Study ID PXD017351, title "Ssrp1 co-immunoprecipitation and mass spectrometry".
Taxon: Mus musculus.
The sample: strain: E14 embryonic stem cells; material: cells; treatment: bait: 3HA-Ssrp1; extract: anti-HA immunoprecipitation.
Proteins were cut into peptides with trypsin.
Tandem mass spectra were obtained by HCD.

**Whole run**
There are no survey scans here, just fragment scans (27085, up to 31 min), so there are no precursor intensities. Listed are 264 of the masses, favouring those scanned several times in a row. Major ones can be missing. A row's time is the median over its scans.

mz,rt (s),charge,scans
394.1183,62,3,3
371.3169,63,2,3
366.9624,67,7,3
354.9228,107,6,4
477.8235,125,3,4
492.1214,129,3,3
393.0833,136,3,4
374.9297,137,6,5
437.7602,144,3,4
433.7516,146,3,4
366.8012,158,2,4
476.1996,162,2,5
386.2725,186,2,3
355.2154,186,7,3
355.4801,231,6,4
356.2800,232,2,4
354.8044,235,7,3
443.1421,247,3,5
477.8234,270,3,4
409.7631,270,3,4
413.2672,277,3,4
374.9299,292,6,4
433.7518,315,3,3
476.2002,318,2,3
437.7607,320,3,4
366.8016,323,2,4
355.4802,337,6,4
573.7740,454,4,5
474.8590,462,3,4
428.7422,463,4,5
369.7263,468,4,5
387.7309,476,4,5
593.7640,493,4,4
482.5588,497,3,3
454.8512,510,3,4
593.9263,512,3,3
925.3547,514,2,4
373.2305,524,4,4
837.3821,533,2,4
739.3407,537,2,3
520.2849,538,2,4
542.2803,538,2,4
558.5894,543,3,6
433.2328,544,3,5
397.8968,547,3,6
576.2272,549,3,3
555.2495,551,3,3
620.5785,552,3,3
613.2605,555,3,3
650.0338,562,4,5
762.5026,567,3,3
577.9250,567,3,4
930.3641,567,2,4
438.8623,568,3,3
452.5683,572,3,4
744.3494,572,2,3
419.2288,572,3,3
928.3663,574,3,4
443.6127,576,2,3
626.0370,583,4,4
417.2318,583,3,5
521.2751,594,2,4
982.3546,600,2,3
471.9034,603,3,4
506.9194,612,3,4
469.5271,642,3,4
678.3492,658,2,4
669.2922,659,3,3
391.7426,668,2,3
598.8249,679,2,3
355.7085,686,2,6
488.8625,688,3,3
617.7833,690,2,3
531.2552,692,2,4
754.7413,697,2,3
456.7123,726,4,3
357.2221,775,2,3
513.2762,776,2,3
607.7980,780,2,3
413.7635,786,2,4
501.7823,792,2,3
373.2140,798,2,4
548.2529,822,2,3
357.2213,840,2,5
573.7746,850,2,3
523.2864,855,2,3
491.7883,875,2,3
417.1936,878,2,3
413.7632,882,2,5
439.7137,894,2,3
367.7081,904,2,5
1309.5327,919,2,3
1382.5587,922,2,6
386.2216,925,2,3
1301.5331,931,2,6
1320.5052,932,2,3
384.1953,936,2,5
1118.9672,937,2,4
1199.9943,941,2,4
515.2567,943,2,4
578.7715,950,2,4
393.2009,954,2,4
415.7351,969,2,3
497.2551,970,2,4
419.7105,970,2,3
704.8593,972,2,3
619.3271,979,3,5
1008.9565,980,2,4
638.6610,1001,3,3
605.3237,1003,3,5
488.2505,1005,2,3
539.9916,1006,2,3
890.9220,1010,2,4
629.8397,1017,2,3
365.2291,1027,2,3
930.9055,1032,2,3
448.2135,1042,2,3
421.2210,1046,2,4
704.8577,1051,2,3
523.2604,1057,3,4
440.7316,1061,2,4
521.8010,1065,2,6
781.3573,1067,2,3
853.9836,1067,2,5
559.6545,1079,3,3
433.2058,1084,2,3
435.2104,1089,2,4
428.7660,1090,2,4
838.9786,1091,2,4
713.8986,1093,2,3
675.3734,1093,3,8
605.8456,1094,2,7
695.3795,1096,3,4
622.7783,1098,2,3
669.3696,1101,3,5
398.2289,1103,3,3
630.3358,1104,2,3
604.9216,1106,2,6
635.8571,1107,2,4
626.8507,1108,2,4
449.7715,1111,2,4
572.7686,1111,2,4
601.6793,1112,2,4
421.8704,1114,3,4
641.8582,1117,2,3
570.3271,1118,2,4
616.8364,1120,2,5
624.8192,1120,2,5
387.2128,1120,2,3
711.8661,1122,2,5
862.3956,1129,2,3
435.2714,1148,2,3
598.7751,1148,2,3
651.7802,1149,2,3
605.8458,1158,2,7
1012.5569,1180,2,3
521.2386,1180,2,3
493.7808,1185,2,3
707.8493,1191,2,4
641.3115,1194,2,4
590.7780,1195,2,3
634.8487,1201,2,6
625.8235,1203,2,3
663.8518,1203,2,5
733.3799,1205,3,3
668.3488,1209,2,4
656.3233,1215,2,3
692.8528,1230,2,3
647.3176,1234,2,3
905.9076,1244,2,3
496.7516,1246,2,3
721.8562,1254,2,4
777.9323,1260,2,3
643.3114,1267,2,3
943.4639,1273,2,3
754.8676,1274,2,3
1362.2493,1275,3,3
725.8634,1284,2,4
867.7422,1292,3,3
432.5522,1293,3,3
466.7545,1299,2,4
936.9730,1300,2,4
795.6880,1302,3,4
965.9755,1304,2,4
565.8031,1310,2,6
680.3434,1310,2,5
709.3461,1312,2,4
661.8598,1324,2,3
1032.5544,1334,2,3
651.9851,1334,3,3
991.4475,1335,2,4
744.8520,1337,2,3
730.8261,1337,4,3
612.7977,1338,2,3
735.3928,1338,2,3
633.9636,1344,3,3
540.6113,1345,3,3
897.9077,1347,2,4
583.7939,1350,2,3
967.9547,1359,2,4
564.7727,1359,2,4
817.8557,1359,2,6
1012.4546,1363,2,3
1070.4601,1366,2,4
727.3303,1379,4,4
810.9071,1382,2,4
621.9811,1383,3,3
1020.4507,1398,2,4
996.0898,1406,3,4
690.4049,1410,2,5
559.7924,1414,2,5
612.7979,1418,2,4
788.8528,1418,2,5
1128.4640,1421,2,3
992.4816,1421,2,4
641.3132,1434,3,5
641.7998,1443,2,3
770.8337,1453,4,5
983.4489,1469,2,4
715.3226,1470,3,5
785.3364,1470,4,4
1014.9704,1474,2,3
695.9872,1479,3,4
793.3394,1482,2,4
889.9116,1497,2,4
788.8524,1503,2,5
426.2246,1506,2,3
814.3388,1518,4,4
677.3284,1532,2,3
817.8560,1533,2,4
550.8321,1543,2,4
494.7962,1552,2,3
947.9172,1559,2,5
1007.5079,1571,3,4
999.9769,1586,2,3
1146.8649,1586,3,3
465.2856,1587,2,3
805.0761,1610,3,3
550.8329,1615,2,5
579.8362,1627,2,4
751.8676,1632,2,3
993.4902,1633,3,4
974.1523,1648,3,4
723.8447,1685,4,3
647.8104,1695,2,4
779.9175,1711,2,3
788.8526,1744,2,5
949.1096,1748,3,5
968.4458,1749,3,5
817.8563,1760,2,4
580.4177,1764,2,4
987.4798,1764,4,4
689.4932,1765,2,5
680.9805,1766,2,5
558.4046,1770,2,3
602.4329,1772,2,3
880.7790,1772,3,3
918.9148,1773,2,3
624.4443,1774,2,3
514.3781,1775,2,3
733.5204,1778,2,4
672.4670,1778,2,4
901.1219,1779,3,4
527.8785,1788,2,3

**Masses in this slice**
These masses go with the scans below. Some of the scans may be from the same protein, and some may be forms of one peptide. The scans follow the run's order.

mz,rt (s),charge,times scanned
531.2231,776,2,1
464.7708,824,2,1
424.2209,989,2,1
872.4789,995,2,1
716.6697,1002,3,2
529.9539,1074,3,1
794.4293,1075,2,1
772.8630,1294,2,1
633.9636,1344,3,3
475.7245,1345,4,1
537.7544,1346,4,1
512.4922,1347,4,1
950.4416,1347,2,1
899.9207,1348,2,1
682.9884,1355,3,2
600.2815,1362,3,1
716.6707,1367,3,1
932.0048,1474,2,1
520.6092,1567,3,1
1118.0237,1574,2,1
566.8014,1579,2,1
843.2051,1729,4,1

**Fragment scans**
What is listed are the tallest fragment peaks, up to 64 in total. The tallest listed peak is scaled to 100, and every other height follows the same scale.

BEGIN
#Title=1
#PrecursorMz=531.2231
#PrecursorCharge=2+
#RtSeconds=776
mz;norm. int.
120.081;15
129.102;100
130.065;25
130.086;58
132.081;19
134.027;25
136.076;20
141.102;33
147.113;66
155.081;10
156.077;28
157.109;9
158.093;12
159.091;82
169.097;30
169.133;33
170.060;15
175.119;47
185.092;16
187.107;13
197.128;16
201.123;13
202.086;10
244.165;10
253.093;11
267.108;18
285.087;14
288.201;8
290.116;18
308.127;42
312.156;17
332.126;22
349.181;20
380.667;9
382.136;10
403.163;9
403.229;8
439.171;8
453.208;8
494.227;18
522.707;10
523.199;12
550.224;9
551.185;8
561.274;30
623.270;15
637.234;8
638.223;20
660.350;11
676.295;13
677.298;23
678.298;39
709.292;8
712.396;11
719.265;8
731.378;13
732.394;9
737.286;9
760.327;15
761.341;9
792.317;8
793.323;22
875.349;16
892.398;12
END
Assigned peaks:
- 147.113: y1 +K
- 308.127: y2 +C[+58.0055]
- 494.227: y4 +SV
- 623.270: y5 +E
- 760.327: y6 +H
- 380.667: y6++
- 875.349: y7 +D
- 439.171: b3 +WDH
- 129.102: y1-H2O
- 130.086: y1-NH3
- 290.116: y2-H2O
- 637.234: b5-H2O
- 522.707: p-NH3++
- 382.136: int(DHE)
- 453.208: int(HESV)
- 159.091: imm W
Possible identities: {"WDHESVC[+58.0055]K": "fairly high, 90%"}
Source protein: Luc7-like protein 3 (Luc7l3, Q5SUF2)

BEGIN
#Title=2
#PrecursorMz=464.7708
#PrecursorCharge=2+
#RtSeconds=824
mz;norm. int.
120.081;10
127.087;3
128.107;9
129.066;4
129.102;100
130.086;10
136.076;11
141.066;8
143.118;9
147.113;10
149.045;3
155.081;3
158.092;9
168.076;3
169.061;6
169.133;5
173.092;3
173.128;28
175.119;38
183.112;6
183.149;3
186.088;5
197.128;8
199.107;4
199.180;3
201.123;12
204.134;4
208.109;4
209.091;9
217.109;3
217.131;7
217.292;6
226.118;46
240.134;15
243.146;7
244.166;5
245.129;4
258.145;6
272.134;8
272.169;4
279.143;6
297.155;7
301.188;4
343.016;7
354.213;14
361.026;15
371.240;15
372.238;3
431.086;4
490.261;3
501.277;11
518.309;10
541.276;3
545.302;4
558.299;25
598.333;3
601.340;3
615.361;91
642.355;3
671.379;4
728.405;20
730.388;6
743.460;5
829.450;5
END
Assigned peaks:
- 175.119: y1 +R
- 371.240: y3 +PV
- 518.309: y4 +F
- 615.361: y5 +P
- 743.460: y6 +K
- 186.088: b2 +AN
- 558.299: b5 +KPF
- 354.213: y3-NH3
- 501.277: y4-NH3
- 598.333: y5-NH3
- 168.076: b2-H2O
- 169.061: b2-NH3
- 297.155: b3-NH3
- 541.276: b5-NH3
- 158.092: a2
- 120.081: imm F
Possible identities: {"ANKPFPVR": "high, 99%"}
Source protein: X-ray repair cross-complementing protein 6 (Xrcc6, P23475)

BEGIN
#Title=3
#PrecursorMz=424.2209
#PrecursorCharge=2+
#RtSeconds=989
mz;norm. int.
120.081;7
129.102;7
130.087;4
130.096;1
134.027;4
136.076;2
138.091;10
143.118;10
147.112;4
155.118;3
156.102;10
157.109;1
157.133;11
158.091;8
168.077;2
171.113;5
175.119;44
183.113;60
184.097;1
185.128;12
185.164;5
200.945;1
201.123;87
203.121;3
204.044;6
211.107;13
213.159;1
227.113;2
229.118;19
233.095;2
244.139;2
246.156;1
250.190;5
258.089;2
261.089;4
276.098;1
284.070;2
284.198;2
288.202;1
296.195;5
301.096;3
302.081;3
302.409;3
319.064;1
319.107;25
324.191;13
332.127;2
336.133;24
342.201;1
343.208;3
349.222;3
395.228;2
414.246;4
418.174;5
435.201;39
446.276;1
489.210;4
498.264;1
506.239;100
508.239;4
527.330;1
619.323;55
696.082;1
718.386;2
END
Assigned peaks:
- 175.119: y1 +R
- 336.133: y2 +C[+58.0055]
- 435.201: y3 +V
- 506.239: y4 +A
- 619.323: y5 +I
- 718.386: y6 +V
- 229.118: b2 +EV
- 342.201: b3 +I
- 157.109: y1-H2O
- 158.091: y1-NH3
- 319.107: y2-NH3
- 418.174: y3-NH3
- 489.210: y4-NH3
- 211.107: b2-H2O
- 324.191: b3-H2O
- 395.228: b4-H2O
- 201.123: a2
- 143.118: int(AV-CO)
- 157.133: int(IA-CO)
- 171.113: int(AV)
- 185.128: int(IA)
- 185.164: int(VI-CO)
- 213.159: int(VI)
- 233.095: int(VC[+58.0055]-CO)
- 261.089: int(VC[+58.0055])
- 284.198: int(VIA)
- 332.127: int(AVC[+58.0055])
Possible identities: {"EVIAVC[+58.0055]R": "fairly high, 90%"}
Source protein: a variant or close relative of X-ray repair cross-complementing protein 6 (Xrcc6, P23475)

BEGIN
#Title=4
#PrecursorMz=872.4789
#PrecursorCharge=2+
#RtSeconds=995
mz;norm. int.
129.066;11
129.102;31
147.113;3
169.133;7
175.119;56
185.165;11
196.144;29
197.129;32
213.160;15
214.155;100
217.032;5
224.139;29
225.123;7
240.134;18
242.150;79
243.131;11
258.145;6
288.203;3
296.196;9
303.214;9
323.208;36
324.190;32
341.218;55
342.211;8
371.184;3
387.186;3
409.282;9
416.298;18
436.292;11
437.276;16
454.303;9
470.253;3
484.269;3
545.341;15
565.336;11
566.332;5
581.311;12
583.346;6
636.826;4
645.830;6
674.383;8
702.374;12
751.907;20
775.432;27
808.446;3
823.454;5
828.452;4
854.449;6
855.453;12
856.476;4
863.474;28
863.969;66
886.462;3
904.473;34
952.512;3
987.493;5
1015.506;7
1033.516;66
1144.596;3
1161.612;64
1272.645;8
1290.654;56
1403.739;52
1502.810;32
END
Assigned peaks:
- 175.119: y1 +R
- 303.214: y2 +K
- 416.298: y3 +L
- 545.341: y4 +E
- 674.383: y5 +E
- 775.432: y6 +T
- 904.473: y7 +E
- 1033.516: y8 +E
- 1161.612: y9 +K
- 581.311: y9++
- 1290.654: y10 +E
- 645.830: y10++
- 1403.739: y11 +L
- 702.374: y11++
- 1502.810: y12 +V
- 751.907: y12++
- 808.446: y13++ +I
- 242.150: b2 +QI
- 341.218: b3 +V
- 454.303: b4 +L
- 583.346: b5 +E
- 886.462: y7-H2O
- 1015.506: y8-H2O
- 1272.645: y10-H2O
- 636.826: y10-H2O++
- 224.139: b2-H2O
- 225.123: b2-NH3
- 323.208: b3-H2O
- 324.190: b3-NH3
- 436.292: b4-H2O
- 437.276: b4-NH3
- 565.336: b5-H2O
- 823.454: b7-NH3
- 214.155: a2
- 863.474: p-H2O++
- 863.969: p-NH3++
- 185.165: int(IV-CO)
- 213.160: int(IV)
- 240.134: int(EK-H2O)
- 258.145: int(EK)
- 387.186: int(EKE)
Possible identities: {"QIVLEKEETEELKR": "high, 99%"}
Source protein: X-ray repair cross-complementing protein 6 (Xrcc6, P23475)

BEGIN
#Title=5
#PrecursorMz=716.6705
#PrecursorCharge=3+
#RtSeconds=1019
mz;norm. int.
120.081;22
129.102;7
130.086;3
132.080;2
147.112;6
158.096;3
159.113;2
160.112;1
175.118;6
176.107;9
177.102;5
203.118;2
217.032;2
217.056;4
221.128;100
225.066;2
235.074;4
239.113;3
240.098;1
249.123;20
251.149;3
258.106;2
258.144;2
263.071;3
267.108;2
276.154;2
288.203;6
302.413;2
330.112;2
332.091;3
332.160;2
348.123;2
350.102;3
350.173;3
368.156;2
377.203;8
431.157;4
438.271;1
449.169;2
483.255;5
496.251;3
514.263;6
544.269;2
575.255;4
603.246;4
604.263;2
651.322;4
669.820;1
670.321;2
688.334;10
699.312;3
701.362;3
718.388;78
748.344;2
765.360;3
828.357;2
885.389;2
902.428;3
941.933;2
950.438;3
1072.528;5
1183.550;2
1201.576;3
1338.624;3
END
Assigned peaks:
- 147.112: y1 +K
- 276.154: y2 +E
- 377.203: y3 +T
- 514.263: y4 +H
- 651.322: y5 +H
- 765.360: y6 +N
- 902.428: y7 +H
- 1072.528: y9 +GL
- 1201.576: y10 +E
- 1338.624: y11 +H
- 669.820: y11++
- 950.438: y16++
- 249.123: b2 +TF
- 350.173: b3 +T
- 129.102: y1-H2O
- 130.086: y1-NH3
- 258.144: y2-H2O
- 496.251: y4-H2O
- 748.344: y6-NH3
- 885.389: y7-NH3
- 1183.550: y10-H2O
- 941.933: y16-NH3++
- 332.160: b3-H2O
- 221.128: a2
- 235.074: int(TC[+58.0055]-CO)
- 239.113: int(HT)
- 251.149: int(LH)
- 263.071: int(TC[+58.0055])
- 267.108: int(HE)
- 330.112: int(C[+58.0055]SV-H2O)
- 332.091: int(TC[+58.0055]S-H2O)
- 348.123: int(C[+58.0055]SV)
- 350.102: int(TC[+58.0055]S)
- 368.156: int(HTE)
- 449.169: int(TC[+58.0055]SV)
- 120.081: imm F
- 670.321: y11++ iso1
Possible identities: {"TFTC[+58.0055]SVLHEGLHNHHTEK": "fairly high, 90%"}
Source protein: Ig gamma-1 chain C region secreted form (Ighg1, P01868)

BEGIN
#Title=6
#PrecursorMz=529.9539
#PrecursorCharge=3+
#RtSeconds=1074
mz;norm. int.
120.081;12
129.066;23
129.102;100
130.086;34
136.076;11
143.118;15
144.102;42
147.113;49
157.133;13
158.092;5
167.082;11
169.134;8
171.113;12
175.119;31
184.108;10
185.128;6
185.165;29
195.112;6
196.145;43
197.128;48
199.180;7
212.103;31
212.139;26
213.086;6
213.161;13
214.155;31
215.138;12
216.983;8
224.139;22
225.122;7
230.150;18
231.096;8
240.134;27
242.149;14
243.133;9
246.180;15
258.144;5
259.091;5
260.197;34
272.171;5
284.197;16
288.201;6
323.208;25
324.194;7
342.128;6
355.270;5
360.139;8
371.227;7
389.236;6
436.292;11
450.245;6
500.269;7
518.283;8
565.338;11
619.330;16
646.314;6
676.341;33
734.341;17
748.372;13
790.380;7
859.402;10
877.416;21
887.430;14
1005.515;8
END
Compared with scan 4, the neutral mass is about 156.10 Da lighter. The peaks in common include that scan's b2. Moved by the same mass: that scan's y2 to 147.113 (y1 here), y3 to 260.197 (y2 here), y4 to 389.236 (y3 here), y5 to 518.283 (y4 here), y6 to 619.330 (y5 here).
Assigned peaks:
- 147.113: y1 +K
- 260.197: y2 +L
- 389.236: y3 +E
- 518.283: y4 +E
- 619.330: y5 +T
- 748.372: y6 +E
- 877.416: y7 +E
- 1005.515: y8 +K
- 242.149: b2 +QI
- 129.102: y1-H2O
- 130.086: y1-NH3
- 371.227: y3-H2O
- 500.269: y4-H2O
- 859.402: y7-H2O
- 224.139: b2-H2O
- 225.122: b2-NH3
- 323.208: b3-H2O
- 324.194: b3-NH3
- 436.292: b4-H2O
- 565.338: b5-H2O
- 214.155: a2
- 342.128: int(EET-H2O)
- 360.139: int(EET)
Possible identities: {"QIVLEKEETEELK": "high, 99%"}
Source protein: X-ray repair cross-complementing protein 6 (Xrcc6, P23475)

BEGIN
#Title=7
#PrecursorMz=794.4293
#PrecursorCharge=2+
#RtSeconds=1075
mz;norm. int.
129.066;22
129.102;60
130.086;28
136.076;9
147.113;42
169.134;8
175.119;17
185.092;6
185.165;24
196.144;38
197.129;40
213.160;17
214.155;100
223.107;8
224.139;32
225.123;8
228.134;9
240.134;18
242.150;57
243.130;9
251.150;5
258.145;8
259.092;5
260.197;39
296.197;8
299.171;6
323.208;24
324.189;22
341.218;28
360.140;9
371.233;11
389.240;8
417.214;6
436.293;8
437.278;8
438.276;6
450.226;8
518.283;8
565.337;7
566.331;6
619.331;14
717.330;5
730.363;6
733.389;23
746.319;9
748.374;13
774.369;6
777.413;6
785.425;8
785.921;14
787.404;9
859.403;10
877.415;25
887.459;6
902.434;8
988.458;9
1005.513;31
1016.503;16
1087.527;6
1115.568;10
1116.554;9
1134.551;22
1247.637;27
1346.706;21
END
Same neutral mass as scan 6, at another charge and at about the same time. Shared peaks include that scan's y1, y2, y3, y4, y5, y6, y7 and y8.
Assigned peaks:
- 147.113: y1 +K
- 260.197: y2 +L
- 389.240: y3 +E
- 518.283: y4 +E
- 619.331: y5 +T
- 748.374: y6 +E
- 877.415: y7 +E
- 1005.513: y8 +K
- 1134.551: y9 +E
- 1247.637: y10 +L
- 1346.706: y11 +V
- 242.150: b2 +QI
- 341.218: b3 +V
- 129.102: y1-H2O
- 130.086: y1-NH3
- 371.233: y3-H2O
- 730.363: y6-H2O
- 859.403: y7-H2O
- 224.139: b2-H2O
- 225.123: b2-NH3
- 323.208: b3-H2O
- 324.189: b3-NH3
- 436.293: b4-H2O
- 437.278: b4-NH3
- 565.337: b5-H2O
- 214.155: a2
- 785.425: p-H2O++
- 785.921: p-NH3++
- 185.165: int(IV-CO)
- 213.160: int(IV)
- 240.134: int(EK-H2O)
- 258.145: int(EK)
- 259.092: int(EE)
- 360.140: int(EET)
Possible identities: {"QIVLEKEETEELK": "high, 99%"}
Source protein: X-ray repair cross-complementing protein 6 (Xrcc6, P23475)

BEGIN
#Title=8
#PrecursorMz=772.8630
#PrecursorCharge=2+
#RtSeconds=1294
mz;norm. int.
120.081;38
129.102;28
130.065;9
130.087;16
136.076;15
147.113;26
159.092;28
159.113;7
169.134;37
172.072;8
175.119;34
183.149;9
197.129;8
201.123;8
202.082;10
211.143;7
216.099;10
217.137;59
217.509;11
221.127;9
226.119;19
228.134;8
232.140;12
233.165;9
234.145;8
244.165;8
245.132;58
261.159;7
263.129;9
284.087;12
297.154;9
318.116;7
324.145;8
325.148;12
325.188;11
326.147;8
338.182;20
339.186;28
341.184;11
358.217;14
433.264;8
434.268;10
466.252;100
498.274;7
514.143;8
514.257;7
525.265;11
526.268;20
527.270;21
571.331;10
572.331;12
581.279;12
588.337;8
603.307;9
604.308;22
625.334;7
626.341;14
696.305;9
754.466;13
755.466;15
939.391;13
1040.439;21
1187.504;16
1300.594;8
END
Assigned peaks:
- 175.119: y1 +R
- 232.140: y2 +G
- 466.252: y4 +PH
- 581.279: y5 +D
- 696.305: y6 +D
- 939.391: y8 +NE
- 1040.439: y9 +T
- 1187.504: y10 +F
- 1300.594: y11 +L
- 245.132: b2 +IM
- 358.217: b3 +L
- 217.137: a2
- 120.081: imm F
Possible identities: {"IMLFTNEDDPHGR": "high, 99%"}
Source protein: X-ray repair cross-complementing protein 6 (Xrcc6, P23475)

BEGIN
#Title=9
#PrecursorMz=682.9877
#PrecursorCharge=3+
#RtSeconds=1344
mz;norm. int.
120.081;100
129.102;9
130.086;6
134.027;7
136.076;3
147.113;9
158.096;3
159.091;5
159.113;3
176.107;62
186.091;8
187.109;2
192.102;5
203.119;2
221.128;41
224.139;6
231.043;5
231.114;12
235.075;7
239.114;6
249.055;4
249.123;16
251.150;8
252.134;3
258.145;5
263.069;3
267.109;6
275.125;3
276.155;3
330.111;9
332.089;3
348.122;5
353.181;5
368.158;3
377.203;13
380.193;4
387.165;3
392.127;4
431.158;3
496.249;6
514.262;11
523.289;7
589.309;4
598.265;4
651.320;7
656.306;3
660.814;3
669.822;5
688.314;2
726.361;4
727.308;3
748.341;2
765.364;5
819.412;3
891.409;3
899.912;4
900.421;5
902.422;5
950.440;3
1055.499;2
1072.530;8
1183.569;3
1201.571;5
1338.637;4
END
Against scan 5, the neutral mass is about 101.05 Da lighter. Recurring here: that scan's y5, y6, y7, y9, y10, y11, y11++ and y16++. Shifted by that mass: scan 5's b3 to 249.123 (b2 here).
Assigned peaks:
- 147.113: y1 +K
- 276.155: y2 +E
- 377.203: y3 +T
- 514.262: y4 +H
- 651.320: y5 +H
- 765.364: y6 +N
- 902.422: y7 +H
- 1072.530: y9 +GL
- 1201.571: y10 +E
- 1338.637: y11 +H
- 669.822: y11++
- 726.361: y12++ +L
- 819.412: y14++ +SV
- 899.912: y15++ +C[+58.0055]
- 950.440: y16++ +T
- 249.123: b2 +FT
- 129.102: y1-H2O
- 130.086: y1-NH3
- 258.145: y2-H2O
- 496.249: y4-H2O
- 748.341: y6-NH3
- 1055.499: y9-NH3
- 1183.569: y10-H2O
- 660.814: y11-H2O++
- 891.409: y15-NH3++
- 231.114: b2-H2O
- 392.127: b3-H2O
- 221.128: a2
- 159.113: int(SV-CO)
- 187.109: int(SV)
- 231.043: int(C[+58.0055]S-H2O)
- 235.075: int(TC[+58.0055]-CO)
- 239.114: int(HT)
- 249.055: int(C[+58.0055]S)
- 251.150: int(LH)
- 263.069: int(TC[+58.0055])
- 267.109: int(HE)
- 275.125: int(HH)
- 330.111: int(C[+58.0055]SV-H2O)
- 348.122: int(C[+58.0055]SV)
- 368.158: int(HTE)
- 380.193: int(LHE)
- 120.081: imm F
- 900.421: y15++ iso1
Possible identities: {"FTC[+58.0055]SVLHEGLHNHHTEK": "fairly high, 90%"}
Source protein: Ig gamma-1 chain C region secreted form (Ighg1, P01868)

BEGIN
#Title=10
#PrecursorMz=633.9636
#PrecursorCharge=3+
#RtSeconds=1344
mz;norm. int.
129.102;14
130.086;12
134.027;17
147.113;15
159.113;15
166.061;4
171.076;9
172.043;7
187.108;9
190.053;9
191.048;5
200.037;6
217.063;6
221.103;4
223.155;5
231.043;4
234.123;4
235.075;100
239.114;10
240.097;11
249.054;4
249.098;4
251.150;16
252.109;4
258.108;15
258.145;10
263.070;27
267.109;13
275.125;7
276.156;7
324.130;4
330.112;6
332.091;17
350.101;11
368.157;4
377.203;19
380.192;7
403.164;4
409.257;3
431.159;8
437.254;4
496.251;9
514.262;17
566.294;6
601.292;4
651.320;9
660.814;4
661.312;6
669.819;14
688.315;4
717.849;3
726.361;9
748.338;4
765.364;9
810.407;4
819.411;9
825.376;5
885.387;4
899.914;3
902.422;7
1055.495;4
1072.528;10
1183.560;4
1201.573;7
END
Against scan 9, this peptide measures about 147.07 Da lighter. Shared peaks include that scan's y6, y7, y9, y10, y11++, y12++, y14++ and y15++.
Assigned peaks:
- 147.113: y1 +K
- 276.156: y2 +E
- 377.203: y3 +T
- 514.262: y4 +H
- 651.320: y5 +H
- 765.364: y6 +N
- 902.422: y7 +H
- 1072.528: y9 +GL
- 1201.573: y10 +E
- 601.292: y10++
- 669.819: y11++ +H
- 726.361: y12++ +L
- 819.411: y14++ +SV
- 899.914: y15++ +C[+58.0055]
- 263.070: b2 +TC[+58.0055]
- 350.101: b3 +S
- 129.102: y1-H2O
- 130.086: y1-NH3
- 258.145: y2-H2O
- 496.251: y4-H2O
- 748.338: y6-NH3
- 1055.495: y9-NH3
- 1183.560: y10-H2O
- 660.814: y11-H2O++
- 717.849: y12-NH3++
- 810.407: y14-H2O++
- 332.091: b3-H2O
- 431.159: b4-H2O
- 235.075: a2
- 159.113: int(SV-CO)
- 187.108: int(SV)
- 221.103: int(HT-H2O)
- 223.155: int(LH-CO)
- 231.043: int(C[+58.0055]S-H2O)
- 239.114: int(HT)
- 249.054: int(C[+58.0055]S)
- 249.098: int(HE-H2O)
- 251.150: int(LH)
- 252.109: int(HN)
- 267.109: int(HE)
- 275.125: int(HH)
- 324.130: int(HEG)
- 368.157: int(HTE)
- 380.192: int(LHE)
- 437.254: int(SVLH)
- 661.312: y11-H2O++ iso1
Possible identities: {"TC[+58.0055]SVLHEGLHNHHTEK": "fairly high, 90%"}
Source protein: Ig gamma-1 chain C region secreted form (Ighg1, P01868)

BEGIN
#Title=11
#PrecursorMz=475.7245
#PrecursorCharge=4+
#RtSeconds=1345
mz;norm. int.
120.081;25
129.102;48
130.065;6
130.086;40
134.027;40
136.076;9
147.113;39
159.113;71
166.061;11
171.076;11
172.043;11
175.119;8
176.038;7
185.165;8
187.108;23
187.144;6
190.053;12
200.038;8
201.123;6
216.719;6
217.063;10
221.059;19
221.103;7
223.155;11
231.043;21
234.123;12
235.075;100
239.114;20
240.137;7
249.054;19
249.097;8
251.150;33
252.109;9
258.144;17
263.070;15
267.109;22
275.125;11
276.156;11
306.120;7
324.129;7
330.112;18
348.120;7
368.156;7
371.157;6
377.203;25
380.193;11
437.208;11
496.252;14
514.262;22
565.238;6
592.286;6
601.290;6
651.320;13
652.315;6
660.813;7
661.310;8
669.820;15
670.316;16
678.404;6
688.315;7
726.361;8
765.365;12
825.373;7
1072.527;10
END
Same neutral mass as scan 10, in a different charge state and at about the same time. Recurring here: that scan's y3, y4, y5, y6, y9, y10++, y11++ and y12++.
Assigned peaks:
- 147.113: y1 +K
- 276.156: y2 +E
- 377.203: y3 +T
- 514.262: y4 +H
- 651.320: y5 +H
- 765.365: y6 +N
- 1072.527: y9 +GLH
- 601.290: y10++ +E
- 669.820: y11++ +H
- 726.361: y12++ +L
- 263.070: b2 +TC[+58.0055]
- 129.102: y1-H2O
- 130.086: y1-NH3
- 258.144: y2-H2O
- 496.252: y4-H2O
- 592.286: y10-H2O++
- 660.813: y11-H2O++
- 661.310: y11-NH3++
- 235.075: a2
- 306.120: int(HEG-H2O)
- 324.129: int(HEG)
- 330.112: int(C[+58.0055]SV-H2O)
- 348.120: int(C[+58.0055]SV)
- 368.156: int(HTE)
- 380.193: int(LHE)
- 670.316: y11++ iso1
Possible identities: {"TC[+58.0055]SVLHEGLHNHHTEK": "fairly high, 90%"}
Source protein: Ig gamma-1 chain C region secreted form (Ighg1, P01868)

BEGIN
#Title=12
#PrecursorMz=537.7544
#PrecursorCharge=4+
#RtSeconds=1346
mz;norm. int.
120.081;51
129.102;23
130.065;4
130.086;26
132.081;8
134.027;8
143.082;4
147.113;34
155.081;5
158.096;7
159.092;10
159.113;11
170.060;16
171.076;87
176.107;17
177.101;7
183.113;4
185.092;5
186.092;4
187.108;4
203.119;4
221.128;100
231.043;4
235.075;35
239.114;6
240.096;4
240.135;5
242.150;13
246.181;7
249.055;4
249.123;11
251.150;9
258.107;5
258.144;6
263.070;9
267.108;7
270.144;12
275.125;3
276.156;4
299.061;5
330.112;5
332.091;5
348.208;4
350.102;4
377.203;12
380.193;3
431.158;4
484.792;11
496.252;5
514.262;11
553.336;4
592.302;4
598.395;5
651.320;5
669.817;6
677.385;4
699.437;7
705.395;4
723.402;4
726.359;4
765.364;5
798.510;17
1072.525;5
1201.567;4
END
Same neutral mass as scan 5, at another charge, but 5 min later. The peaks in common include scan 5's y2, y3, y4, y5, y6, y9, y10 and y11++.
Assigned peaks:
- 147.113: y1 +K
- 276.156: y2 +E
- 377.203: y3 +T
- 514.262: y4 +H
- 651.320: y5 +H
- 765.364: y6 +N
- 1072.525: y9 +GLH
- 1201.567: y10 +E
- 669.817: y11++ +H
- 726.359: y12++ +L
- 249.123: b2 +TF
- 129.102: y1-H2O
- 130.086: y1-NH3
- 258.144: y2-H2O
- 496.252: y4-H2O
- 221.128: a2
- 332.091: int(TC[+58.0055]S-H2O)
- 350.102: int(TC[+58.0055]S)
- 380.193: int(LHE)
- 120.081: imm F
Possible identities: {"TFTC[+58.0055]SVLHEGLHNHHTEK": "fairly high, 90%"}
Source protein: Ig gamma-1 chain C region secreted form (Ighg1, P01868)

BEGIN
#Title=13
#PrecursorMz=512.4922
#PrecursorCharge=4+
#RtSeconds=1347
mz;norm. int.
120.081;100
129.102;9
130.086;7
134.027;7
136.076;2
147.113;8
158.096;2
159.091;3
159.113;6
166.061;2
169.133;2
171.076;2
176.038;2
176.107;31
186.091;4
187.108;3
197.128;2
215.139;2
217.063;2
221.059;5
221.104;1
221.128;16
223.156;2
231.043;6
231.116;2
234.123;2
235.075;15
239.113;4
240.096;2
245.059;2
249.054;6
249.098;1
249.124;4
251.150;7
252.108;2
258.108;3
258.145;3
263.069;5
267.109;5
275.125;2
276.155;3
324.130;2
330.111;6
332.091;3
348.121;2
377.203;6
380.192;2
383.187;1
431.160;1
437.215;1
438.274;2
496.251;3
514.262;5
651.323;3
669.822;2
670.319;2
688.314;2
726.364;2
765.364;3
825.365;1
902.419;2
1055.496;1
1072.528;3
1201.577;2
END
The same neutral mass as scan 9, in a different charge state and at about the same time. Shared peaks include scan 9's y4, y5, y6, y7, y9, y10, y11++ and y12++.
Assigned peaks:
- 147.113: y1 +K
- 276.155: y2 +E
- 377.203: y3 +T
- 514.262: y4 +H
- 651.323: y5 +H
- 765.364: y6 +N
- 383.187: y6++
- 902.419: y7 +H
- 1072.528: y9 +GL
- 1201.577: y10 +E
- 669.822: y11++ +H
- 726.364: y12++ +L
- 249.124: b2 +FT
- 129.102: y1-H2O
- 130.086: y1-NH3
- 258.145: y2-H2O
- 496.251: y4-H2O
- 1055.496: y9-NH3
- 231.116: b2-H2O
- 221.128: a2
- 159.113: int(SV-CO)
- 187.108: int(SV)
- 221.059: int(C[+58.0055]S-CO)
- 221.104: int(HT-H2O)
- 223.156: int(LH-CO)
- 231.043: int(C[+58.0055]S-H2O)
- 235.075: int(TC[+58.0055]-CO)
- 239.113: int(HT)
- 245.059: int(TC[+58.0055]-H2O)
- 249.054: int(C[+58.0055]S)
- 249.098: int(HE-H2O)
- 251.150: int(LH)
- 252.108: int(HN)
- 263.069: int(TC[+58.0055])
- 267.109: int(HE)
- 275.125: int(HH)
- 324.130: int(HEG)
- 330.111: int(C[+58.0055]SV-H2O)
- 348.121: int(C[+58.0055]SV)
- 380.192: int(LHE)
- 437.215: int(LHEG)
- 120.081: imm F
- 670.319: y11++ iso1
Possible identities: {"FTC[+58.0055]SVLHEGLHNHHTEK": "fairly high, 90%"}
Source protein: Ig gamma-1 chain C region secreted form (Ighg1, P01868)

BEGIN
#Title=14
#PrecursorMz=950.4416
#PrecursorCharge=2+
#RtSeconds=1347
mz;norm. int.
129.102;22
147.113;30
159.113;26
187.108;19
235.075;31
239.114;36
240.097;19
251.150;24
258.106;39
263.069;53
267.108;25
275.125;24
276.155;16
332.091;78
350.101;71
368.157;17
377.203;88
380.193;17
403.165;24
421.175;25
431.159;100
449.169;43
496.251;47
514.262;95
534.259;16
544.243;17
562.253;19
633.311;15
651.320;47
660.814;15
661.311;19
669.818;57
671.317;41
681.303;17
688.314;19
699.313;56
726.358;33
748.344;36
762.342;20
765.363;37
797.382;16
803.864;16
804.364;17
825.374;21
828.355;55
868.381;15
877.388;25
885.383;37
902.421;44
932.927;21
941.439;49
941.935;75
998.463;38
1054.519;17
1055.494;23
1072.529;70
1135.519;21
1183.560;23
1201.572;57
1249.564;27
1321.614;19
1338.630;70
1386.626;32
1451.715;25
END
The same neutral mass as scan 11, at another charge and at about the same time. Shared peaks include scan 11's y2, y3, y4, y5, y6, y9, y11++ and y12++.
Assigned peaks:
- 147.113: y1 +K
- 276.155: y2 +E
- 377.203: y3 +T
- 514.262: y4 +H
- 651.320: y5 +H
- 765.363: y6 +N
- 902.421: y7 +H
- 1072.529: y9 +GL
- 1201.572: y10 +E
- 1338.630: y11 +H
- 669.818: y11++
- 1451.715: y12 +L
- 726.358: y12++
- 263.069: b2 +TC[+58.0055]
- 350.101: b3 +S
- 449.169: b4 +V
- 562.253: b5 +L
- 699.313: b6 +H
- 828.355: b7 +E
- 885.383: b8 +G
- 998.463: b9 +L
- 1135.519: b10 +H
- 1249.564: b11 +N
- 1386.626: b12 +H
- 762.342: b13++ +H
- 877.388: b15++ +TE
- 129.102: y1-H2O
- 496.251: y4-H2O
- 633.311: y5-H2O
- 748.344: y6-NH3
- 1054.519: y9-H2O
- 1055.494: y9-NH3
- 1183.560: y10-H2O
- 1321.614: y11-NH3
- 660.814: y11-H2O++
- 661.311: y11-NH3++
- 332.091: b3-H2O
- 431.159: b4-H2O
- 544.243: b5-H2O
- 681.303: b6-H2O
- 803.864: b14-H2O++
- 868.381: b15-H2O++
- 235.075: a2
- 421.175: a4
- 534.259: a5
- 671.317: a6
- 941.439: p-H2O++
- 941.935: p-NH3++
- 159.113: int(SV-CO)
- 187.108: int(SV)
- 239.114: int(HT)
- 251.150: int(LH)
- 267.108: int(HE)
- 275.125: int(HH)
- 368.157: int(HTE)
- 380.193: int(LHE)
- 804.364: b14-H2O++ iso1
Possible identities: {"TC[+58.0055]SVLHEGLHNHHTEK": "fairly high, 90%"}
Source protein: Ig gamma-1 chain C region secreted form (Ighg1, P01868)

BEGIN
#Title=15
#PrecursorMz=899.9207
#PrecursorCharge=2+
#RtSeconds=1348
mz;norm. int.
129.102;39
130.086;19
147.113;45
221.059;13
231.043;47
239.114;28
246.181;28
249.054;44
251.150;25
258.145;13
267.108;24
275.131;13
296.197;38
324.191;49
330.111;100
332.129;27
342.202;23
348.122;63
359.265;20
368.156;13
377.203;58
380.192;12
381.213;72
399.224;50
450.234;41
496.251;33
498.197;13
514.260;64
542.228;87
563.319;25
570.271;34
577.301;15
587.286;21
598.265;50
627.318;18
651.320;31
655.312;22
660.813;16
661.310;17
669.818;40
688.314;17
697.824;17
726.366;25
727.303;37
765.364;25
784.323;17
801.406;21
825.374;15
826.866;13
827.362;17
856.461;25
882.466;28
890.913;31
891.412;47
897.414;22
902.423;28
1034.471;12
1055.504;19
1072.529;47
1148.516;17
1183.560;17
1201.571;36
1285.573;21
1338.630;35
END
Compared with scan 14, this peptide measures about 101.04 Da lighter. Shared peaks include scan 14's y5, y6, y7, y9, y10, y11, y11++ and y12++. Shifted by that mass: scan 14's b3 to 249.054 (b2 here), b4 to 348.122 (b3 here), b6 to 598.265 (b5 here), b7 to 727.303 (b6 here), b8 to 784.323 (b7 here).
Assigned peaks:
- 147.113: y1 +K
- 377.203: y3 +TE
- 514.260: y4 +H
- 651.320: y5 +H
- 765.364: y6 +N
- 902.423: y7 +H
- 1072.529: y9 +GL
- 1201.571: y10 +E
- 1338.630: y11 +H
- 669.818: y11++
- 726.366: y12++ +L
- 249.054: b2 +C[+58.0055]S
- 348.122: b3 +V
- 598.265: b5 +LH
- 727.303: b6 +E
- 784.323: b7 +G
- 897.414: b8 +L
- 1034.471: b9 +H
- 1148.516: b10 +N
- 1285.573: b11 +H
- 826.866: b14++ +HTE
- 129.102: y1-H2O
- 130.086: y1-NH3
- 258.145: y2-H2O
- 496.251: y4-H2O
- 1055.504: y9-NH3
- 1183.560: y10-H2O
- 660.813: y11-H2O++
- 661.310: y11-NH3++
- 231.043: b2-H2O
- 330.111: b3-H2O
- 221.059: a2
- 570.271: a5
- 890.913: p-H2O++
- 891.412: p-NH3++
- 239.114: int(HT)
- 251.150: int(LH)
- 267.108: int(HE)
- 368.156: int(HTE)
- 380.192: int(LHE)
- 827.362: b14++ iso1
Possible identities: {"C[+58.0055]SVLHEGLHNHHTEK": "fairly high, 90%"}
Source protein: Ig gamma-1 chain C region secreted form (Ighg1, P01868)

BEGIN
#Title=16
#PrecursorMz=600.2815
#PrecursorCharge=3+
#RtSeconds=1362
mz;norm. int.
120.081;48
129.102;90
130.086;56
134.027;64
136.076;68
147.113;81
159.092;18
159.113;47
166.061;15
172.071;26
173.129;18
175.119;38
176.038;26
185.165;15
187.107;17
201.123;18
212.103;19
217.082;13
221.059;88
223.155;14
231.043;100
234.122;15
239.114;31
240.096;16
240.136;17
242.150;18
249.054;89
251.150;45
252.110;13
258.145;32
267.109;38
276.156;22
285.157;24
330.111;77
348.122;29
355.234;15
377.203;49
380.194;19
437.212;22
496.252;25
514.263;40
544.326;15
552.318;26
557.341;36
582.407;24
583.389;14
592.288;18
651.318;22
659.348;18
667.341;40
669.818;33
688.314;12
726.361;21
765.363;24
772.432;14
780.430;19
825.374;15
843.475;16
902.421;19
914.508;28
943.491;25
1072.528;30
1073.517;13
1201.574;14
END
Same neutral mass as scan 15, in a different charge state and at about the same time. The peaks in common include that scan's y4, y5, y6, y7, y9, y10, y11++ and y12++.
Assigned peaks:
- 147.113: y1 +K
- 276.156: y2 +E
- 377.203: y3 +T
- 514.263: y4 +H
- 651.318: y5 +H
- 765.363: y6 +N
- 902.421: y7 +H
- 1072.528: y9 +GL
- 1201.574: y10 +E
- 669.818: y11++ +H
- 726.361: y12++ +L
- 249.054: b2 +C[+58.0055]S
- 348.122: b3 +V
- 129.102: y1-H2O
- 130.086: y1-NH3
- 258.145: y2-H2O
- 496.252: y4-H2O
- 592.288: y10-H2O++
- 231.043: b2-H2O
- 330.111: b3-H2O
- 134.027: a1
- 221.059: a2
- 159.113: int(SV-CO)
- 187.107: int(SV)
- 223.155: int(LH-CO)
- 239.114: int(HT)
- 251.150: int(LH)
- 252.110: int(HN)
- 267.109: int(HE)
- 380.194: int(LHE)
- 437.212: int(LHEG)
Possible identities: {"C[+58.0055]SVLHEGLHNHHTEK": "fairly high, 90%"}
Source protein: Ig gamma-1 chain C region secreted form (Ighg1, P01868)

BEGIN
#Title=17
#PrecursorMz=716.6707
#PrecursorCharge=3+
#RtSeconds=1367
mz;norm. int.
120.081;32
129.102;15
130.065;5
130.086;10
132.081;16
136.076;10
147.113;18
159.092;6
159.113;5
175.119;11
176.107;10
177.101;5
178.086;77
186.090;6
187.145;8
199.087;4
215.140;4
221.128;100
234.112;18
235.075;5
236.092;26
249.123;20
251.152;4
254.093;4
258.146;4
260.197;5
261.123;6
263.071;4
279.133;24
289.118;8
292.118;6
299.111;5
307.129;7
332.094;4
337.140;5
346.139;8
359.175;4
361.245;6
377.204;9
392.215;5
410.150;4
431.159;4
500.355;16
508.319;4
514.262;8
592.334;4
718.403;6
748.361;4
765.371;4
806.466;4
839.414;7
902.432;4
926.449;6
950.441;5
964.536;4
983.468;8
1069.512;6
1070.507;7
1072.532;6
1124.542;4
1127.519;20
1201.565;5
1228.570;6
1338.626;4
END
The same precursor as scan 5, but 6 min later. The peaks in common include that scan's y3, y4, y6, y7, y9, y10, y11 and y16++.
Assigned peaks:
- 147.113: y1 +K
- 377.204: y3 +TE
- 514.262: y4 +H
- 765.371: y6 +NH
- 902.432: y7 +H
- 1072.532: y9 +GL
- 1201.565: y10 +E
- 1338.626: y11 +H
- 950.441: y16++
- 249.123: b2 +TF
- 129.102: y1-H2O
- 130.086: y1-NH3
- 258.146: y2-H2O
- 1228.570: b11-H2O
- 221.128: a2
- 120.081: imm F
Possible identities: {"TFTC[+58.0055]SVLHEGLHNHHTEK": "fairly high, 90%"}
Source protein: Ig gamma-1 chain C region secreted form (Ighg1, P01868)

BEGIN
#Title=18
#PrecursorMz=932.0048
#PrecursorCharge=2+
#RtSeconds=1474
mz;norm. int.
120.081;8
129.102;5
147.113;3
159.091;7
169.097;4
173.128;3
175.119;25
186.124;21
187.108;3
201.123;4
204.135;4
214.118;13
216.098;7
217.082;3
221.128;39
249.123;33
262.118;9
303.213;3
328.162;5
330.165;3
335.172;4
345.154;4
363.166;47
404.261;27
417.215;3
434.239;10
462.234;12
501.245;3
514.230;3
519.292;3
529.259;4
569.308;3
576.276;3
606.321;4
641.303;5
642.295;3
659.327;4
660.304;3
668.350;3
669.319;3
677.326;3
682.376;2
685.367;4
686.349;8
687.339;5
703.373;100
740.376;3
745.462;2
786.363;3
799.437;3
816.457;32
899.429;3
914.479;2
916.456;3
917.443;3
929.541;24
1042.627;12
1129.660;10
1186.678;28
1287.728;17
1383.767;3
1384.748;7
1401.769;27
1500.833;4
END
Assigned peaks:
- 175.119: y1 +R
- 303.213: y2 +K
- 404.261: y3 +T
- 519.292: y4 +D
- 606.321: y5 +S
- 703.373: y6 +P
- 816.457: y7 +L
- 929.541: y8 +L
- 1042.627: y9 +L
- 1129.660: y10 +S
- 1186.678: y11 +G
- 1287.728: y12 +T
- 1401.769: y13 +N
- 1500.833: y14 +V
- 249.123: b2 +TF
- 363.166: b3 +N
- 462.234: b4 +V
- 576.276: b5 +N
- 677.326: b6 +T
- 685.367: y6-H2O
- 686.349: y6-NH3
- 799.437: y7-NH3
- 1383.767: y13-H2O
- 1384.748: y13-NH3
- 345.154: b3-H2O
- 660.304: b6-NH3
- 916.456: b9-H2O
- 917.443: b9-NH3
- 221.128: a2
- 335.172: a3
- 434.239: a4
- 173.128: int(SL-CO)
- 186.124: int(NV-CO)
- 201.123: int(SL)
- 214.118: int(NV)
- 216.098: int(NT)
- 217.082: int(DT)
- 262.118: int(FN)
- 328.162: int(NVN)
- 529.259: int(PSDTK)
- 120.081: imm F
Possible identities: {"TFNVNTGSLLLPSDTKR": "high, 99%"}
Source protein: X-ray repair cross-complementing protein 6 (Xrcc6, P23475)

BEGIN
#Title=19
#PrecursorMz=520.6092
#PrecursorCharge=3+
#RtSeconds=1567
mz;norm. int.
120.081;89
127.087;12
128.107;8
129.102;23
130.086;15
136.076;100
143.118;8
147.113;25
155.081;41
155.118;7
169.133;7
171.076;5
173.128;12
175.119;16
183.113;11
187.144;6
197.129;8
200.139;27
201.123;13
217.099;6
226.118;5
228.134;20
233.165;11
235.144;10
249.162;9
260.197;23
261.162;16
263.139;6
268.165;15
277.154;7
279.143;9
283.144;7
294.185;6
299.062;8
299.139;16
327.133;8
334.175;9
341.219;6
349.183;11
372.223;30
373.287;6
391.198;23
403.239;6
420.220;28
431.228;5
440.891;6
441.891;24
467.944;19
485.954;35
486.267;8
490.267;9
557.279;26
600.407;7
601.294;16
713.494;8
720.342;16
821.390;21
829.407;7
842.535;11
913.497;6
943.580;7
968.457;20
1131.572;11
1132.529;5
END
Assigned peaks:
- 147.113: y1 +K
- 372.223: y4 +PGA
- 486.267: y5 +N
- 601.294: y6 +D
- 829.407: y8 +DL
- 228.134: b2 +NI
- 391.198: b3 +Y
- 490.267: b4 +V
- 129.102: y1-H2O
- 130.086: y1-NH3
- 201.123: y2-NH3
- 349.183: y7-NH3++
- 200.139: a2
- 226.118: int(PGA)
- 341.219: int(VLQ)
- 136.076: imm Y
Possible identities: {"NIYVLQDLDNPGAK": "high, 99%"}
Source protein: X-ray repair cross-complementing protein 6 (Xrcc6, P23475)

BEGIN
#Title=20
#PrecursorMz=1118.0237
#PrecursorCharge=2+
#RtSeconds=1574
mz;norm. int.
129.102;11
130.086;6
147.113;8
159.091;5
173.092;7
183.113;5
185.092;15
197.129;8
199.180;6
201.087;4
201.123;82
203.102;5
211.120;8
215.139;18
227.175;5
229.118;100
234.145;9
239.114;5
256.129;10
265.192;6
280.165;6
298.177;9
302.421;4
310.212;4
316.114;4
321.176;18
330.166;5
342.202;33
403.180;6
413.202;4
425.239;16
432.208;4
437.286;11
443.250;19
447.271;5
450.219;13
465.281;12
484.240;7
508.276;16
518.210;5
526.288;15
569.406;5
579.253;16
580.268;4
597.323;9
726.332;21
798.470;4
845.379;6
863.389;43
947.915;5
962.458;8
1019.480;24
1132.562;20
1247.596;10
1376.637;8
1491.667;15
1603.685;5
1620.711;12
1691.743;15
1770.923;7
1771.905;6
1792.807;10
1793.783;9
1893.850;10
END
Assigned peaks:
- 147.113: y1 +K
- 234.145: y2 +S
- 321.176: y3 +S
- 450.219: y4 +E
- 726.332: y6 +FE
- 863.389: y7 +H
- 962.458: y8 +V
- 1019.480: y9 +G
- 1132.562: y10 +L
- 1247.596: y11 +D
- 1376.637: y12 +E
- 1491.667: y13 +D
- 1620.711: y14 +E
- 1691.743: y15 +A
- 1792.807: y16 +T
- 1893.850: y17 +T
- 229.118: b2 +DI
- 342.202: b3 +I
- 443.250: b4 +T
- 129.102: y1-H2O
- 130.086: y1-NH3
- 432.208: y4-H2O
- 845.379: y7-H2O
- 1603.685: y14-NH3
- 425.239: b4-H2O
- 526.288: b5-H2O
- 597.323: b6-H2O
- 201.123: a2
- 173.092: int(TA)
- 185.092: int(TT-H2O)
- 197.129: int(IT-H2O)
- 199.180: int(II-CO)
- 201.087: int(AE)
- 203.102: int(TT)
- 215.139: int(IT)
- 227.175: int(II)
- 316.114: int(AED)
- 403.180: int(TTAE)
Possible identities: {"DIITTAEDEDLGVHFEESSK": "high, 99%"}
Source protein: X-ray repair cross-complementing protein 6 (Xrcc6, P23475)

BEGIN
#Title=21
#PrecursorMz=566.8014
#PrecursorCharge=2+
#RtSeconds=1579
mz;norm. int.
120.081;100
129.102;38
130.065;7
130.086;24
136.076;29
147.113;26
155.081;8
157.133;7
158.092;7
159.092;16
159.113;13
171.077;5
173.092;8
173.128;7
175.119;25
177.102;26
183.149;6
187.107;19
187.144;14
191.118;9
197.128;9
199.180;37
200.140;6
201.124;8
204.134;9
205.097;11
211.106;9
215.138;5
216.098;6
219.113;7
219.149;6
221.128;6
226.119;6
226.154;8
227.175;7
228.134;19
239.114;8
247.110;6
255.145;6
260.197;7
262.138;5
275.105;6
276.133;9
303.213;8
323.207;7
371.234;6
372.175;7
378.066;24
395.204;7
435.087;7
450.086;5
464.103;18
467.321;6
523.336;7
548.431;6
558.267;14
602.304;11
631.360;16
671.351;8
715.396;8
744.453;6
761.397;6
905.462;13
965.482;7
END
Assigned peaks:
- 147.113: y1 +K
- 260.197: y2 +L
- 631.360: y5 +LEE
- 744.453: y6 +I
- 905.462: y7 +C[+58.0055]
- 228.134: b2 +VQ
- 129.102: y1-H2O
- 130.086: y1-NH3
- 211.106: b2-NH3
- 200.140: a2
Possible identities: {"VQC[+58.0055]ILEELK": "fairly high, 90%"}
Source protein: Ribosomal biogenesis protein LAS1L (Las1l, A2BE28)

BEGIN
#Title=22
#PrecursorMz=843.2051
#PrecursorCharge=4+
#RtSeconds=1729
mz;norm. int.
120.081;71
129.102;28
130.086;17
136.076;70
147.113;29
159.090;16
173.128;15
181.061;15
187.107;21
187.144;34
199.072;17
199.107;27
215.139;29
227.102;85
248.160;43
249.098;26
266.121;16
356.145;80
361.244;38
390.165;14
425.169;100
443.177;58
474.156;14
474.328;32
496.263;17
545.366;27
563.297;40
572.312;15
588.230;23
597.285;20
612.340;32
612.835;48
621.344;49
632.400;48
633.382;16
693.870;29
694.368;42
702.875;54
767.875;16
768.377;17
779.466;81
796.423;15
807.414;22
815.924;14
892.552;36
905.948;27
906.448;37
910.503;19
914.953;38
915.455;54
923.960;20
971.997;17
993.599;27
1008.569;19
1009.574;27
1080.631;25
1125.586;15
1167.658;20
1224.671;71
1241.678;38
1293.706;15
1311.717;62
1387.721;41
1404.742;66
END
Assigned peaks:
- 147.113: y1 +K
- 248.160: y2 +T
- 361.244: y3 +L
- 474.328: y4 +L
- 545.366: y5 +A
- 632.400: y6 +S
- 779.466: y7 +F
- 892.552: y8 +L
- 993.599: y9 +T
- 1080.631: y10 +S
- 1167.658: y11 +S
- 1311.717: y13 +SG
- 266.121: b2 +QH
- 1241.678: b10
- 621.344: b10++
- 1404.742: b11 +Y
- 702.875: b11++
- 815.924: b13++ +PE
- 923.960: b15++ +ES
- 129.102: y1-H2O
- 130.086: y1-NH3
- 1293.706: y13-H2O
- 249.098: b2-NH3
- 1125.586: b9-NH3
- 563.297: b9-NH3++
- 612.340: b10-H2O++
- 1387.721: b11-NH3
- 693.870: b11-H2O++
- 694.368: b11-NH3++
- 807.414: b13-NH3++
- 914.953: b15-H2O++
- 971.997: b16-NH3++
- 187.107: int(VS)
- 187.144: int(TL-CO)
- 199.107: int(PE-CO)
- 215.139: int(TL)
- 227.102: int(PE)
- 356.145: int(PEE)
- 390.165: int(YPE)
- 443.177: int(PEES)
- 120.081: imm F
- 136.076: imm Y
- 915.455: b15-H2O++ iso1
Possible identities: {"QHYLRPSLFVYPEESLVSGSSTLFSALLTK": "fairly high, 90%"}
Source protein: X-ray repair cross-complementing protein 6 (Xrcc6, P23475)

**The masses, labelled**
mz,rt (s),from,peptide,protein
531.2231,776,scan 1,WDHESVC[+58.0055]K,Luc7l3
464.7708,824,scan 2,ANKPFPVR,Xrcc6
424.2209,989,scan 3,EVIAVC[+58.0055]R,a variant or close relative of Xrcc6
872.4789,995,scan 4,QIVLEKEETEELKR,Xrcc6
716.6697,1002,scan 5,TFTC[+58.0055]SVLHEGLHNHHTEK,Ighg1
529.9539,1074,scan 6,QIVLEKEETEELK,Xrcc6
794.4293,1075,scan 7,QIVLEKEETEELK,Xrcc6
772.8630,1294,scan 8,IMLFTNEDDPHGR,Xrcc6
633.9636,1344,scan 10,TC[+58.0055]SVLHEGLHNHHTEK,Ighg1
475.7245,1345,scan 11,TC[+58.0055]SVLHEGLHNHHTEK,Ighg1
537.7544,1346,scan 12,TFTC[+58.0055]SVLHEGLHNHHTEK,Ighg1
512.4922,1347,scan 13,FTC[+58.0055]SVLHEGLHNHHTEK,Ighg1
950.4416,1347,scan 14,TC[+58.0055]SVLHEGLHNHHTEK,Ighg1
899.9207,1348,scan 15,C[+58.0055]SVLHEGLHNHHTEK,Ighg1
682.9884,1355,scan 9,FTC[+58.0055]SVLHEGLHNHHTEK,Ighg1
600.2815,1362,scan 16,C[+58.0055]SVLHEGLHNHHTEK,Ighg1
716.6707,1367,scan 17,TFTC[+58.0055]SVLHEGLHNHHTEK,Ighg1
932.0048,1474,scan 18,TFNVNTGSLLLPSDTKR,Xrcc6
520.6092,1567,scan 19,NIYVLQDLDNPGAK,Xrcc6
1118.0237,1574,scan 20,DIITTAEDEDLGVHFEESSK,Xrcc6
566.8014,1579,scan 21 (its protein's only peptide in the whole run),VQC[+58.0055]ILEELK,Las1l (rests on one peptide)
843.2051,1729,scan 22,QHYLRPSLFVYPEESLVSGSSTLFSALLTK,Xrcc6

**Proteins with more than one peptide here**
- Scans 2, 3, 4, 6, 7, 8, 18, 19, 20 and 22: 9 peptides of X-ray repair cross-complementing protein 6 (Xrcc6, P23475) or of its close relatives.
- Scans 5, 9, 10, 11, 12, 13, 14, 15, 16 and 17: 4 peptides of Ig gamma-1 chain C region secreted form (Ighg1, P01868). These scans cover residues 299-316 of its 324 residues.